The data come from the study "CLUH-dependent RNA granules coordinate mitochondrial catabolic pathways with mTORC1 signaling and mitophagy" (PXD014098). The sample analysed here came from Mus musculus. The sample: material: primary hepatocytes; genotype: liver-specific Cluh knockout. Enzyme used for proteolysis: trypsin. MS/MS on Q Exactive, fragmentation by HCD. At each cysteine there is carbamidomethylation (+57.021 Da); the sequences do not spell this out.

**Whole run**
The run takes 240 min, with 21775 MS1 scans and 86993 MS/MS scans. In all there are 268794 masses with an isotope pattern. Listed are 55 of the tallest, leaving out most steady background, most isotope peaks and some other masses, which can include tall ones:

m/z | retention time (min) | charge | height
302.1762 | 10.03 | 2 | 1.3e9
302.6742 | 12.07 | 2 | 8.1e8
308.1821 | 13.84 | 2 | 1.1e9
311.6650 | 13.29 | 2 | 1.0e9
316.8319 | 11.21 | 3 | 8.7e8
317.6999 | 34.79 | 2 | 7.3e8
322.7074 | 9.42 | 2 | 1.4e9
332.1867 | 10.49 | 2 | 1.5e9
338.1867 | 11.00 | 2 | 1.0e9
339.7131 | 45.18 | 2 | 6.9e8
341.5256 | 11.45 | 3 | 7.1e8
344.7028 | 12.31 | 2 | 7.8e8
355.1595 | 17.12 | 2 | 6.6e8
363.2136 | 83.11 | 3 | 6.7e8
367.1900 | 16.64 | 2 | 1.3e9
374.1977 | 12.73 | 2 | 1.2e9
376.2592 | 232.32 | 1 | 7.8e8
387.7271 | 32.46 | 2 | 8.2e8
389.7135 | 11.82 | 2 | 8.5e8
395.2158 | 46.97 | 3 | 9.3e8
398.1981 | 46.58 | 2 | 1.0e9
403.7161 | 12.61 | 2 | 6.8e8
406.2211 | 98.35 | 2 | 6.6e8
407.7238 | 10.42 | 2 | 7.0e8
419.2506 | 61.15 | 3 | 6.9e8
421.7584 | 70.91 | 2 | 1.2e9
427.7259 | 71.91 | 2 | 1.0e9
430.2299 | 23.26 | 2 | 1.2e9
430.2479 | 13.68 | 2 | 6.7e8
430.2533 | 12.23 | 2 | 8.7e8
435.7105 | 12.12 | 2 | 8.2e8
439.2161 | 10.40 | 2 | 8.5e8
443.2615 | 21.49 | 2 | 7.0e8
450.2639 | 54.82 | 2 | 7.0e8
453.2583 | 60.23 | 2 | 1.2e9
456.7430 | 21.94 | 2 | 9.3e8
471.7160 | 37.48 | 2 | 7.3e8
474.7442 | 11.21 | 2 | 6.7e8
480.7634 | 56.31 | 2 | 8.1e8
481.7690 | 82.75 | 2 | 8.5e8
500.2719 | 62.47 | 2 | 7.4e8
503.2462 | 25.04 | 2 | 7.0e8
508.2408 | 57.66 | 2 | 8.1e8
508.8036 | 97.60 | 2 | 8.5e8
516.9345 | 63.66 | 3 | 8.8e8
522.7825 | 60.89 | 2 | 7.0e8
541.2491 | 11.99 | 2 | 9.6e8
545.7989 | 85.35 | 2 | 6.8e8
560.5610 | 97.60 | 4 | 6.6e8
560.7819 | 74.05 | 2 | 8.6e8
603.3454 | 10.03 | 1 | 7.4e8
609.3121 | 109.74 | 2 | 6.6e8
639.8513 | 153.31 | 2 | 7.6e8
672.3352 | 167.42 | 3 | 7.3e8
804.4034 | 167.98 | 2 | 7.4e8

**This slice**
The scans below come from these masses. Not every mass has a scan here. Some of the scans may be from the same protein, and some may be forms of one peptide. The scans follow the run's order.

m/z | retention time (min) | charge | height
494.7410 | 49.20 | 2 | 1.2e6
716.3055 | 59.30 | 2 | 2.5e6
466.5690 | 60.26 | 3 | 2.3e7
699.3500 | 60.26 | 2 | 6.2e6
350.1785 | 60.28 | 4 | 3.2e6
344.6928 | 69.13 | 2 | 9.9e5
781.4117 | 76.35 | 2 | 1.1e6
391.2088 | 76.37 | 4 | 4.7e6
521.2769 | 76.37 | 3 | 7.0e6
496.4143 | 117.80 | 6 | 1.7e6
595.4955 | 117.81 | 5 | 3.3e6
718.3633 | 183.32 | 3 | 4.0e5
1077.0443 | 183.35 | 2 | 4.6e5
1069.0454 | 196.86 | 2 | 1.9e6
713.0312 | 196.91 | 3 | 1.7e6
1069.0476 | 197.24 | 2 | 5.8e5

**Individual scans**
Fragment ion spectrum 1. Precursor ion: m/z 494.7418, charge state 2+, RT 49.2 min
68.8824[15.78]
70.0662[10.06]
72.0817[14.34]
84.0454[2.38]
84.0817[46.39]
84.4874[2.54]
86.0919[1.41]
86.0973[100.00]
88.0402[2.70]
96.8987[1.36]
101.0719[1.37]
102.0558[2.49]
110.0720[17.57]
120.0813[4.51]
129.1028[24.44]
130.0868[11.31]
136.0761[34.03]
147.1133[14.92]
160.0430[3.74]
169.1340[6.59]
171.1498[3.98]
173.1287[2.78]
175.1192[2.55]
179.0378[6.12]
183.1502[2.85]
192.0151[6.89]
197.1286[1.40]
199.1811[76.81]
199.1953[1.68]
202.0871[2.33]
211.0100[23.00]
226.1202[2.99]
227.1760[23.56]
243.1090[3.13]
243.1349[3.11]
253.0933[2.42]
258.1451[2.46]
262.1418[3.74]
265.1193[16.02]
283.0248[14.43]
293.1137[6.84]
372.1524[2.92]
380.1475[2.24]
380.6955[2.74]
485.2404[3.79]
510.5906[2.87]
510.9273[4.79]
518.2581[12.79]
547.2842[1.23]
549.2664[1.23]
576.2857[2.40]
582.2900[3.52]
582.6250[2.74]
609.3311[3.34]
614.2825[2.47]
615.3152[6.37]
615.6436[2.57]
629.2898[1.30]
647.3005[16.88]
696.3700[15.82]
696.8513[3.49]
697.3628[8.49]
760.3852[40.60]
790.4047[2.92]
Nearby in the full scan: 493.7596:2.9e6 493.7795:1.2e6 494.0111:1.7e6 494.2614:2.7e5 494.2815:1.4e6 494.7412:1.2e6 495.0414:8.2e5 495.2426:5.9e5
Peak identities: none
First choice: unidentified

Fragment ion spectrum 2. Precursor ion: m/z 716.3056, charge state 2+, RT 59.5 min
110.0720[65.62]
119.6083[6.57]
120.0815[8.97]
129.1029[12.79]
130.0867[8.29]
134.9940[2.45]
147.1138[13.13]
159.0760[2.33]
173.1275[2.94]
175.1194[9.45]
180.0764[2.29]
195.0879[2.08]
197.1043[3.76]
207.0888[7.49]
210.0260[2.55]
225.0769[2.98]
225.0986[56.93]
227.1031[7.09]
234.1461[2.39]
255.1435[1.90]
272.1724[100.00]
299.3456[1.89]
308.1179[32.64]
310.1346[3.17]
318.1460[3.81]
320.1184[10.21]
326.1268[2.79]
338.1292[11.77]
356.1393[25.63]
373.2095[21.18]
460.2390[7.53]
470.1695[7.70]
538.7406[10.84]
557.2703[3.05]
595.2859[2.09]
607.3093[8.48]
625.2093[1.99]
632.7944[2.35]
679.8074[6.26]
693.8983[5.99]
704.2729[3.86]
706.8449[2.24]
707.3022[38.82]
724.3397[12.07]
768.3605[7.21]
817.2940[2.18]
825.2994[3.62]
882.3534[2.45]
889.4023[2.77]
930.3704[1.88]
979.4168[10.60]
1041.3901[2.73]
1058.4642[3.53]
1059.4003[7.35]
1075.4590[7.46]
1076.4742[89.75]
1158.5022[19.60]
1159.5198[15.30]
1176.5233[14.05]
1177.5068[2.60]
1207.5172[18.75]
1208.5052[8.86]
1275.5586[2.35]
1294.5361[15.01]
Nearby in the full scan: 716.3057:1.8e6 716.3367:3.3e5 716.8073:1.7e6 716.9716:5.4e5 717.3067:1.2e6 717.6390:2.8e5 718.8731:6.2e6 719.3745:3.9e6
Peak identities:
  147.1138 y1
  373.2095 y3
  460.2390 y4
  607.3093 y5
  882.3534 y7
  979.4168 y8
  1076.4742 y9
  538.7406 y9^2+
  1207.5172 y10
  1294.5361 y11
  225.0986 b2
  356.1393 b3
  825.2994 b7
  1059.4003 b9
  129.1029 y1-H2O
  130.0867 y1-NH3
  1058.4642 y9-H2O
  207.0888 b2-H2O
  338.1292 b3-H2O
  1041.3901 b9-H2O
  197.1043 a2
  707.3022 prec-H2O^2+
  227.1031 int. PE
  470.1695 int. PPCD
  704.2729 int. PPCDFS
  110.0720 Imm-H
  120.0815 Imm-F
First choice: HSMPPCDFSPEK
How sure: very strong
From: Alanine--glyoxylate aminotransferase 2, mitochondrial (Agxt2, Q3UEG6)

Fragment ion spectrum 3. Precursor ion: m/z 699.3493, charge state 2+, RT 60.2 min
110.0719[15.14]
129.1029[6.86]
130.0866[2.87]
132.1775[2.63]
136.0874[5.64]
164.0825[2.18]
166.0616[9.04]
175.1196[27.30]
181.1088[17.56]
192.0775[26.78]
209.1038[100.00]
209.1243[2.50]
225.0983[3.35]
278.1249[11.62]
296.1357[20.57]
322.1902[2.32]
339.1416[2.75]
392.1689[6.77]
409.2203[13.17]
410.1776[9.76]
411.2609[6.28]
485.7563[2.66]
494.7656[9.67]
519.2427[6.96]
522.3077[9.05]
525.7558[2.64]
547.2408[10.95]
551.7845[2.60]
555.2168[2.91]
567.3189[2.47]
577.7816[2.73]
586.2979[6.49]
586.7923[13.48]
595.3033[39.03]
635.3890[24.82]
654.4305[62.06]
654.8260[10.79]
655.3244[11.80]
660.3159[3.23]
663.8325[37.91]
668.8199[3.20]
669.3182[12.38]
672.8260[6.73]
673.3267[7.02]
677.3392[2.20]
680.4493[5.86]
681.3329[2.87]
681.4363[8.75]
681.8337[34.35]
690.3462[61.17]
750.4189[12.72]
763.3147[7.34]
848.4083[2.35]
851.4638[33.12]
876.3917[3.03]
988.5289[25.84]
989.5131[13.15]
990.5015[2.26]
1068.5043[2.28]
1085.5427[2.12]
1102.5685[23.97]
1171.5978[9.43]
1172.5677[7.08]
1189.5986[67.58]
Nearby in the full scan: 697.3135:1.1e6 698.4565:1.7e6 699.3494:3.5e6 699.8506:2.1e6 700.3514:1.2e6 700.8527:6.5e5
Peak identities:
  175.1196 y1
  322.1902 y2
  409.2203 y3
  522.3077 y4
  635.3890 y5
  750.4189 y6
  851.4638 y7
  988.5289 y8
  494.7656 y8^2+
  1102.5685 y9
  551.7845 y9^2+
  1189.5986 y10
  595.3033 y10^2+
  663.8325 y11^2+
  209.1038 b2
  296.1357 b3
  410.1776 b4
  547.2408 b5
  763.3147 b7
  876.3917 b8
  485.7563 y8-H2O^2+
  1085.5427 y9-NH3
  1171.5978 y10-H2O
  1172.5677 y10-NH3
  586.2979 y10-H2O^2+
  586.7923 y10-NH3^2+
  654.8260 y11-H2O^2+
  655.3244 y11-NH3^2+
  278.1249 b3-H2O
  392.1689 b4-H2O
  181.1088 a2
  519.2427 a5
  848.4083 a8
  690.3462 prec-H2O^2+
  225.0983 int. HS
  339.1416 int. HSN
  110.0719 Imm-H
First choice: AHSNHTDIISFR
How sure: very strong
From: Alanine--glyoxylate aminotransferase 2, mitochondrial (Agxt2, Q3UEG6)

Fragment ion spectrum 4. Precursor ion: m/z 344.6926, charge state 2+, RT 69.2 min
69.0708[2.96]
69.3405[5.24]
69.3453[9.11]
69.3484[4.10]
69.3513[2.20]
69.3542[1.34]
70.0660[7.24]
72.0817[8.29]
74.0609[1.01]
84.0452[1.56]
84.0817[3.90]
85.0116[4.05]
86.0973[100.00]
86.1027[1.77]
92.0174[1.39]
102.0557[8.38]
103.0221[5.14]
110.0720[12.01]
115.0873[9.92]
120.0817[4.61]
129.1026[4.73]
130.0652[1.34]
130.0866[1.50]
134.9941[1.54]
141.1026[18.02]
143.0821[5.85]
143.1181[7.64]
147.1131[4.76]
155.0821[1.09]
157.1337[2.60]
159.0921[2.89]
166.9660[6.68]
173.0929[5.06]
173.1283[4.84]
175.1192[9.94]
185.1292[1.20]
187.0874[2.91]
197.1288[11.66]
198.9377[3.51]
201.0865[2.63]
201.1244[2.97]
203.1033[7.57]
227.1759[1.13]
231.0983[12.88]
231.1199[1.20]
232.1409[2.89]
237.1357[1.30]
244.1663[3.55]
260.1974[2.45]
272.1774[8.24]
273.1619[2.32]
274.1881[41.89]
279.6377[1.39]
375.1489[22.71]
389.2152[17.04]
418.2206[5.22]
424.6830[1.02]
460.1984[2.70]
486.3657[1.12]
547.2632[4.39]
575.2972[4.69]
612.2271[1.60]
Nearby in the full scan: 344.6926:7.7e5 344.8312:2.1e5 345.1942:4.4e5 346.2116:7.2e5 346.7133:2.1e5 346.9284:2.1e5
Peak identities: none
First choice: no reliable match

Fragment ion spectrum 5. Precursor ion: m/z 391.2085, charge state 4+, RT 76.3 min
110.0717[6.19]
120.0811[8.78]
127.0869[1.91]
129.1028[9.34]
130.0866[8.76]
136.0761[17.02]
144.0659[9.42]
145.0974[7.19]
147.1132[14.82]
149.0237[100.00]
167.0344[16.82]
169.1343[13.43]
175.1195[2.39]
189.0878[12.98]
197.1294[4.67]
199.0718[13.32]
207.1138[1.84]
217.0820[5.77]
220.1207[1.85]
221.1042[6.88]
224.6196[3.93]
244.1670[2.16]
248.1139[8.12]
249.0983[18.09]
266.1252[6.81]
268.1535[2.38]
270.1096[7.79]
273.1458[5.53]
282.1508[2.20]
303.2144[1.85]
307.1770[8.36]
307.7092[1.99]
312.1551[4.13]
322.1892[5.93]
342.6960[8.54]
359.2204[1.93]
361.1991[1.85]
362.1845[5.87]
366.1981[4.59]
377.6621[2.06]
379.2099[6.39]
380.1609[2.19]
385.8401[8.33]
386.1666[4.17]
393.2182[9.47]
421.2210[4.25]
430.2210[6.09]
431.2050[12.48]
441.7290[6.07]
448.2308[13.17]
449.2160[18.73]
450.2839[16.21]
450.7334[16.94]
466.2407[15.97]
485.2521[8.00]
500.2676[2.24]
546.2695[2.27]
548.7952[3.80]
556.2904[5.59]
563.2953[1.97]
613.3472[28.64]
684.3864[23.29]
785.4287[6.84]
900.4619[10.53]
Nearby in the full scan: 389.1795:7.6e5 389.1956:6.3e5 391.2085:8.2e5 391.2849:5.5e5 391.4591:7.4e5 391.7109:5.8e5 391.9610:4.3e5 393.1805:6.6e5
Peak identities:
  147.1132 y1
  303.2144 y2
  450.2839 y3
  613.3472 y4
  307.1770 y4^2+
  684.3864 y5
  342.6960 y5^2+
  785.4287 y6
  393.2182 y6^2+
  900.4619 y7
  450.7334 y7^2+
  500.2676 y8^2+
  548.7952 y9^2+
  366.1981 y9^3+
  266.1252 b2
  379.2099 b3
  466.2407 b4
  563.2953 b5
  282.1508 b5^2+
  129.1028 y1-H2O
  130.0866 y1-NH3
  441.7290 y7-H2O^2+
  248.1139 b2-H2O
  249.0983 b2-NH3
  361.1991 b3-H2O
  362.1845 b3-NH3
  448.2308 b4-H2O
  449.2160 b4-NH3
  224.6196 b4-H2O^2+
  546.2695 b5-NH3
  273.1458 b5-H2O^2+
  431.2050 b8-NH3^2+
  169.1343 int. PV-CO
  189.0878 int. DT-CO
  197.1294 int. PV
  199.0718 int. DT-H2O
  217.0820 int. DT
  312.1551 int. PVD
  110.0717 Imm-H
  120.0811 Imm-F
  136.0761 Imm-Y
First choice: QHLSPVDTAYFRK
How sure: very strong
From: Alanine--glyoxylate aminotransferase 2, mitochondrial (Agxt2, Q3UEG6)

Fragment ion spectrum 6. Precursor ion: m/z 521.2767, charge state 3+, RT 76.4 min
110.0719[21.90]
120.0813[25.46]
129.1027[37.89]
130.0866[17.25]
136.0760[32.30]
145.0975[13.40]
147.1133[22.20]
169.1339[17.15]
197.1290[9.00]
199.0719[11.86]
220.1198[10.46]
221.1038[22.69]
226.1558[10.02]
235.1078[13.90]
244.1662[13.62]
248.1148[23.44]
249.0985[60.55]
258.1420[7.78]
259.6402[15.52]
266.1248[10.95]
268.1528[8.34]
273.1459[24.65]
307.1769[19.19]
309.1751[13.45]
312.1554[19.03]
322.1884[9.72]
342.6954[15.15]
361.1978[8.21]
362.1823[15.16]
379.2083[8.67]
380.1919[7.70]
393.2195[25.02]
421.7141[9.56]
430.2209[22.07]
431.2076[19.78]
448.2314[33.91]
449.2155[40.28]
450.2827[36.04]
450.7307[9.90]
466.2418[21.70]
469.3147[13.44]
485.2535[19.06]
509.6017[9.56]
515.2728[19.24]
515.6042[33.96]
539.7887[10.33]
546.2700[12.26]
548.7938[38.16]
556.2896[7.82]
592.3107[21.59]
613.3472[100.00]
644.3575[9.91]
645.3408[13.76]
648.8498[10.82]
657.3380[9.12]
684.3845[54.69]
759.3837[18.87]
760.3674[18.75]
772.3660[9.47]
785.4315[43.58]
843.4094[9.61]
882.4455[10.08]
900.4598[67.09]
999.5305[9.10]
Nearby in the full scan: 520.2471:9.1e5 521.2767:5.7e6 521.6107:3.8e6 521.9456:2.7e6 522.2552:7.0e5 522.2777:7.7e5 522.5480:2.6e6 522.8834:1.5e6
The same neutral mass as scan 5, in a different charge state and at about the same time. Shared peaks include that scan's y4^2+, y5, y5^2+, y6, y6^2+, y7, y7^2+ and y9^2+.
Peak identities:
  147.1133 y1
  450.2827 y3
  613.3472 y4
  307.1769 y4^2+
  684.3845 y5
  342.6954 y5^2+
  785.4315 y6
  393.2195 y6^2+
  900.4598 y7
  450.7307 y7^2+
  999.5305 y8
  548.7938 y9^2+
  592.3107 y10^2+
  648.8498 y11^2+
  266.1248 b2
  379.2083 b3
  466.2418 b4
  129.1027 y1-H2O
  130.0866 y1-NH3
  882.4455 y7-H2O
  539.7887 y9-H2O^2+
  248.1148 b2-H2O
  249.0985 b2-NH3
  361.1978 b3-H2O
  362.1823 b3-NH3
  448.2314 b4-H2O
  449.2155 b4-NH3
  546.2700 b5-NH3
  273.1459 b5-H2O^2+
  644.3575 b6-H2O
  645.3408 b6-NH3
  759.3837 b7-H2O
  760.3674 b7-NH3
  380.1919 b7-H2O^2+
  431.2076 b8-NH3^2+
  515.2728 prec-H2O^3+
  515.6042 prec-NH3^3+
  169.1339 int. PV-CO
  197.1290 int. PV
  235.1078 int. AY
  312.1554 int. PVD
  110.0719 Imm-H
  120.0813 Imm-F
  136.0760 Imm-Y
First choice: QHLSPVDTAYFRK
How sure: very strong
From: Alanine--glyoxylate aminotransferase 2, mitochondrial (Agxt2, Q3UEG6)

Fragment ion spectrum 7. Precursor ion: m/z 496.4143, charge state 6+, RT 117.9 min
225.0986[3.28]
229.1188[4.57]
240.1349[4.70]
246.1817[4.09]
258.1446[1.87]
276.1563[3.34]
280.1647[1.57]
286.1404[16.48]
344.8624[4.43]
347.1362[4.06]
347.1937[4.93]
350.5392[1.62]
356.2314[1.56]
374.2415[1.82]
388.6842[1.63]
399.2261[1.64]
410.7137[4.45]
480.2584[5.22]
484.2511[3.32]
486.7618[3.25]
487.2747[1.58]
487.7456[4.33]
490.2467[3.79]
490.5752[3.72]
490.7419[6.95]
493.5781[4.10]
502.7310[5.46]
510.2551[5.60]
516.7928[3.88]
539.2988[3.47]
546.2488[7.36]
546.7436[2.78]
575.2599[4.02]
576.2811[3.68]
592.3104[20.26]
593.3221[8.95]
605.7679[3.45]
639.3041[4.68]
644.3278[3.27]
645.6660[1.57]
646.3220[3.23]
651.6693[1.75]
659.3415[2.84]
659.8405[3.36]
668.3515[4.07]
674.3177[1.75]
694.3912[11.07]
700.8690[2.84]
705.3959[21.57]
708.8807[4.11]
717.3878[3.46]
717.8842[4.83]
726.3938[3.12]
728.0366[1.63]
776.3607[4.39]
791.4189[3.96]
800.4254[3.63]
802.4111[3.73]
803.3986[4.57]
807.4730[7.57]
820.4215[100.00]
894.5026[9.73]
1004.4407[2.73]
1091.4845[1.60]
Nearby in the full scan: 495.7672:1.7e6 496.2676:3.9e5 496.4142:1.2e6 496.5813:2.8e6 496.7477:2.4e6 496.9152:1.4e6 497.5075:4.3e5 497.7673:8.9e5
Peak identities:
  276.1563 y2
  347.1937 y3
  510.2551 y4
  639.3041 y5
  776.3607 y6
  388.6842 y6^2+
  502.7310 y8^2+
  1091.4845 y9
  546.2488 y9^2+
  539.2988 b8^2+
  726.3938 b12^2+
  258.1446 y2-H2O
  605.7679 y10-H2O^2+
  240.1349 b2-NH3
  668.3515 b11-NH3^2+
  717.3878 b12-H2O^2+
  717.8842 b12-NH3^2+
  791.4189 b13-NH3^2+
  493.5781 prec-NH3^6+
First choice: KQIDRLWHTSSVFFHSPMHEYAEK
How sure: strong
From: Alanine--glyoxylate aminotransferase 2, mitochondrial (Agxt2, Q3UEG6)

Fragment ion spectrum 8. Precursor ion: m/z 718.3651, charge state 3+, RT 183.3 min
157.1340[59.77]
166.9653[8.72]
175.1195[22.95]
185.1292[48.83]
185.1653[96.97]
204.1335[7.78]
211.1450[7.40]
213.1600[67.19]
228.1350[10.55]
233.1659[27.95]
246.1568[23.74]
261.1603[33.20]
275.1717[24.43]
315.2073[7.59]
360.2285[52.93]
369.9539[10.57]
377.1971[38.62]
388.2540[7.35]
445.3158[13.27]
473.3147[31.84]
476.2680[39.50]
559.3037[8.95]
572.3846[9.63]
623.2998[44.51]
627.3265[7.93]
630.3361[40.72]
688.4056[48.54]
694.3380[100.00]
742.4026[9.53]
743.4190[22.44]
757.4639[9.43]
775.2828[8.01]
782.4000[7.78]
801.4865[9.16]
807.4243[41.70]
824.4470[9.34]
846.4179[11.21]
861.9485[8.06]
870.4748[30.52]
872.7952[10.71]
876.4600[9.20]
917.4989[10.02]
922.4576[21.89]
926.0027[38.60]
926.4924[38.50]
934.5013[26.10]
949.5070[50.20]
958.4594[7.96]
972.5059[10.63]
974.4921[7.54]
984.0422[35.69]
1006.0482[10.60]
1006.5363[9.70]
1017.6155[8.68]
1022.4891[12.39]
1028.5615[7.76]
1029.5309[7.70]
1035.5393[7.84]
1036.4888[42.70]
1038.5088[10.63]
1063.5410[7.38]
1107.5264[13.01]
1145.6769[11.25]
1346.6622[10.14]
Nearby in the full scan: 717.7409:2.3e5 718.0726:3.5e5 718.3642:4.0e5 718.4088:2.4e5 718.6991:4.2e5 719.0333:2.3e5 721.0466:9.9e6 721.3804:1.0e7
Peak identities:
  175.1195 y1
  246.1568 y2
  377.1971 y3
  476.2680 y4
  623.2998 y5
  694.3380 y6
  807.4243 y7
  922.4576 y8
  1036.4888 y9
  1107.5264 y10
  213.1600 b2
  360.2285 b3
  473.3147 b4
  572.3846 b5
  917.4989 b9
  1346.6622 b13
  559.3037 y5-CH4SO
  630.3361 y6-CH4SO
  1029.5309 b10-NH3
  185.1653 a2
  445.3158 a4
  157.1340 int. LA-CO
  185.1292 int. LA
  233.1659 int. IF-CO
  261.1603 int. IF
First choice: VIFLVNSGSEANDLAM[+15.9949]VMAR
How sure: very strong
From: Alanine--glyoxylate aminotransferase 2, mitochondrial (Agxt2, Q3UEG6)

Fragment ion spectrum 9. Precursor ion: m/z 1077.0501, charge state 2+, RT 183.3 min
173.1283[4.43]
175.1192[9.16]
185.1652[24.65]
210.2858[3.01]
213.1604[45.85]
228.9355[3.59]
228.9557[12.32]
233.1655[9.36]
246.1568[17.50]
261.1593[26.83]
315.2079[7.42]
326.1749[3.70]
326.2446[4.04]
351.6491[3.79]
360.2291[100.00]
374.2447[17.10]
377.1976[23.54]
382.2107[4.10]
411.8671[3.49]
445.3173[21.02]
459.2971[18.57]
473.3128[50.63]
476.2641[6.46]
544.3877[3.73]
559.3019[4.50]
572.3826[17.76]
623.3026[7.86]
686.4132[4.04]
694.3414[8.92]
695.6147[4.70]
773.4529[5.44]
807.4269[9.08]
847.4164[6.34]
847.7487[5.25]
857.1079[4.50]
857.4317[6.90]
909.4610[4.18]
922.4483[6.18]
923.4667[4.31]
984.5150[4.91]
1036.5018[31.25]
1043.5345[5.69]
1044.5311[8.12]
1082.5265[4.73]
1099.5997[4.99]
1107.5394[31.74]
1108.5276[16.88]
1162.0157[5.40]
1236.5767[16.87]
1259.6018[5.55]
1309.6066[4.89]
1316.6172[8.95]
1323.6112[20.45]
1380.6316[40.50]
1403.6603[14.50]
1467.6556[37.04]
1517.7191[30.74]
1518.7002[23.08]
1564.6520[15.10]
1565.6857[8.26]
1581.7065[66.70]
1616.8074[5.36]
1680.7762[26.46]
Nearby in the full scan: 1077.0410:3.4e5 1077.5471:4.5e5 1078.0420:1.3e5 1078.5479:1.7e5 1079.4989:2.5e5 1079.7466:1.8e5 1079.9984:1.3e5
The same neutral mass as scan 8, in a different charge state and at about the same time. Recurring here: that scan's y3, y4, y5, y6, y7, y8, y9 and y10.
Peak identities:
  175.1192 y1
  246.1568 y2
  377.1976 y3
  476.2641 y4
  623.3026 y5
  694.3414 y6
  807.4269 y7
  922.4483 y8
  1036.5018 y9
  1107.5394 y10
  1236.5767 y11
  1323.6112 y12
  1380.6316 y13
  1467.6556 y14
  1581.7065 y15
  1680.7762 y16
  213.1604 b2
  360.2291 b3
  473.3128 b4
  572.3826 b5
  773.4529 b7
  559.3019 y5-CH4SO
  1043.5345 y10-CH4SO
  1259.6018 y12-CH4SO
  1403.6603 y14-CH4SO
  185.1652 a2
  445.3173 a4
  544.3877 a5
  233.1655 int. IF-CO
  261.1593 int. IF
  374.2447 int. IFL
First choice: VIFLVNSGSEANDLAM[+15.9949]VMAR
How sure: strong
From: Alanine--glyoxylate aminotransferase 2, mitochondrial (Agxt2, Q3UEG6)

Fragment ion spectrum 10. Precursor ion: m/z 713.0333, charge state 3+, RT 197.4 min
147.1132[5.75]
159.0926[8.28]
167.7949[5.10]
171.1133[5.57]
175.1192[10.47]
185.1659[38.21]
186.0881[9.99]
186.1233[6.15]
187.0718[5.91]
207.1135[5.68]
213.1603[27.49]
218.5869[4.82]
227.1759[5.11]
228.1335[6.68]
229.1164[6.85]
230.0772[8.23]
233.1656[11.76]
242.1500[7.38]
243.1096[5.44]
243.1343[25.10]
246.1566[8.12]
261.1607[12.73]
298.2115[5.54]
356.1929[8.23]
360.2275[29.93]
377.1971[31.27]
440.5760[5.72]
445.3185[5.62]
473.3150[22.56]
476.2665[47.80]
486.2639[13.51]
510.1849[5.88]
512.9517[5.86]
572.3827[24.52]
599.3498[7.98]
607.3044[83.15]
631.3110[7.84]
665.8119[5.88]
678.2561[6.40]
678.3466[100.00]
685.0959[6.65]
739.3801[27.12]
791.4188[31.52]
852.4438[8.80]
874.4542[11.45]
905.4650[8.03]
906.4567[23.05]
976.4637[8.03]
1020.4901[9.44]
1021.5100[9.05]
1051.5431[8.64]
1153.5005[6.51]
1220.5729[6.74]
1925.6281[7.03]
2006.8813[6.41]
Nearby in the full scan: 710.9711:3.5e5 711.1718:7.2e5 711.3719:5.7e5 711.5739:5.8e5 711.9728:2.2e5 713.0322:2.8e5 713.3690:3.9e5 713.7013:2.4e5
Compared with scan 8, the neutral mass is about 16.00 Da lighter. Shared peaks include scan 8's b2, b3, b4, b5, y1, y2, y3 and y4. Moved by the same mass: scan 8's y5 to 607.3044, y6 to 678.3466, y7 to 791.4188, y8 to 906.4567, y9 to 1020.4901.
Peak identities:
  175.1192 y1
  246.1566 y2
  377.1971 y3
  476.2665 y4
  607.3044 y5
  678.3466 y6
  791.4188 y7
  906.4567 y8
  1020.4901 y9
  1220.5729 y11
  213.1603 b2
  360.2275 b3
  473.3150 b4
  572.3827 b5
  185.1659 a2
  445.3185 a4
  186.0881 int. AN
  229.1164 int. DL
  230.0772 int. ND
  233.1656 int. IF-CO
  261.1607 int. IF
First choice: VIFLVNSGSEANDLAMVMAR
How sure: very strong
From: Alanine--glyoxylate aminotransferase 2, mitochondrial (Agxt2, Q3UEG6)

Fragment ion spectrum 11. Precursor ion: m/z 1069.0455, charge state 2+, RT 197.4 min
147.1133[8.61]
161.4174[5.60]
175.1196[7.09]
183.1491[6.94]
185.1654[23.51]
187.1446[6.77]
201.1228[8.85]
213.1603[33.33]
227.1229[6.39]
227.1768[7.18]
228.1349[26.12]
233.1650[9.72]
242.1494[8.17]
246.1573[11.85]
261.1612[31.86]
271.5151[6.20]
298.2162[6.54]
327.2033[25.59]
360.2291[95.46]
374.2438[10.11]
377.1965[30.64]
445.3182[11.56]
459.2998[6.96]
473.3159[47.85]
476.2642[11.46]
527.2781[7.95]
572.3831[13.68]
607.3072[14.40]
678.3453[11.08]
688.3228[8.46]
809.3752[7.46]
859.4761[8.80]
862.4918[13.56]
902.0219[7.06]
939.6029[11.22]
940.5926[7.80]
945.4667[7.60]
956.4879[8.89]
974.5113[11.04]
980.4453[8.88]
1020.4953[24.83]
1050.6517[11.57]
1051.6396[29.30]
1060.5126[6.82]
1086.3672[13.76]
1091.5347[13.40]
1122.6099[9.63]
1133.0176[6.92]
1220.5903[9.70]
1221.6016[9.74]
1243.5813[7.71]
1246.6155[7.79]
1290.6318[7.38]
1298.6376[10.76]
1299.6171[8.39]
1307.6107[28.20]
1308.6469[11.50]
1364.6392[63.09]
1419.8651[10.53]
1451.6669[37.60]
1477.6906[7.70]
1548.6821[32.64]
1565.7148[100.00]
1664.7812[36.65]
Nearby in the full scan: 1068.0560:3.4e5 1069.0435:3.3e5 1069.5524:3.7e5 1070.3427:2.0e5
Same neutral mass as scan 10, in a different charge state and at about the same time. The peaks in common include that scan's y1, y2, y3, y4, y5, y6, y9 and y11.
Peak identities:
  175.1196 y1
  246.1573 y2
  377.1965 y3
  476.2642 y4
  607.3072 y5
  678.3453 y6
  1020.4953 y9
  1091.5347 y10
  1220.5903 y11
  1307.6107 y12
  1364.6392 y13
  1451.6669 y14
  1565.7148 y15
  1664.7812 y16
  213.1603 b2
  360.2291 b3
  473.3159 b4
  572.3831 b5
  1548.6821 y15-NH3
  185.1654 a2
  445.3182 a4
  233.1650 int. IF-CO
  261.1612 int. IF
  327.2033 int. LVN
  374.2438 int. IFL
  1221.6016 y11 isotope
First choice: VIFLVNSGSEANDLAMVMAR
How sure: very strong
From: Alanine--glyoxylate aminotransferase 2, mitochondrial (Agxt2, Q3UEG6)

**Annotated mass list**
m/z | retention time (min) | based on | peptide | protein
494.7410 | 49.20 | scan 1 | no label | -
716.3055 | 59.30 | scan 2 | HSMPPCDFSPEK | Agxt2
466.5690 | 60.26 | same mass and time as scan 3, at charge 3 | AHSNHTDIISFR | Agxt2
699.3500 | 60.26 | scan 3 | AHSNHTDIISFR | Agxt2
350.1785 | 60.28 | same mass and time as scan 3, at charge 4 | AHSNHTDIISFR | Agxt2
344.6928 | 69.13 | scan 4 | no label | -
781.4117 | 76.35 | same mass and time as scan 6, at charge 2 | QHLSPVDTAYFRK | Agxt2
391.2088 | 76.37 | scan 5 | QHLSPVDTAYFRK | Agxt2
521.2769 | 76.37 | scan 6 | QHLSPVDTAYFRK | Agxt2
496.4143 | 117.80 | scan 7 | KQIDRLWHTSSVFFHSPMHEYAEK | Agxt2
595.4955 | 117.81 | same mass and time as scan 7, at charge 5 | KQIDRLWHTSSVFFHSPMHEYAEK | Agxt2
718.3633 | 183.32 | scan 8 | VIFLVNSGSEANDLAM[+15.9949]VMAR | Agxt2
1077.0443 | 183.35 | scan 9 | VIFLVNSGSEANDLAM[+15.9949]VMAR | Agxt2
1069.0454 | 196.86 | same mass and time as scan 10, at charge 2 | VIFLVNSGSEANDLAMVMAR | Agxt2
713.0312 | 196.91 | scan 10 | VIFLVNSGSEANDLAMVMAR | Agxt2
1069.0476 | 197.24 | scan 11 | VIFLVNSGSEANDLAMVMAR | Agxt2

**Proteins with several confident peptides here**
- Scans 2, 3, 5, 6, 7, 8, 9, 10 and 11: 5 peptides of Alanine--glyoxylate aminotransferase 2, mitochondrial (Agxt2, Q3UEG6). These scans cover residues 45-56, 71-83, 128-151 and 162-193 of its 513 residues.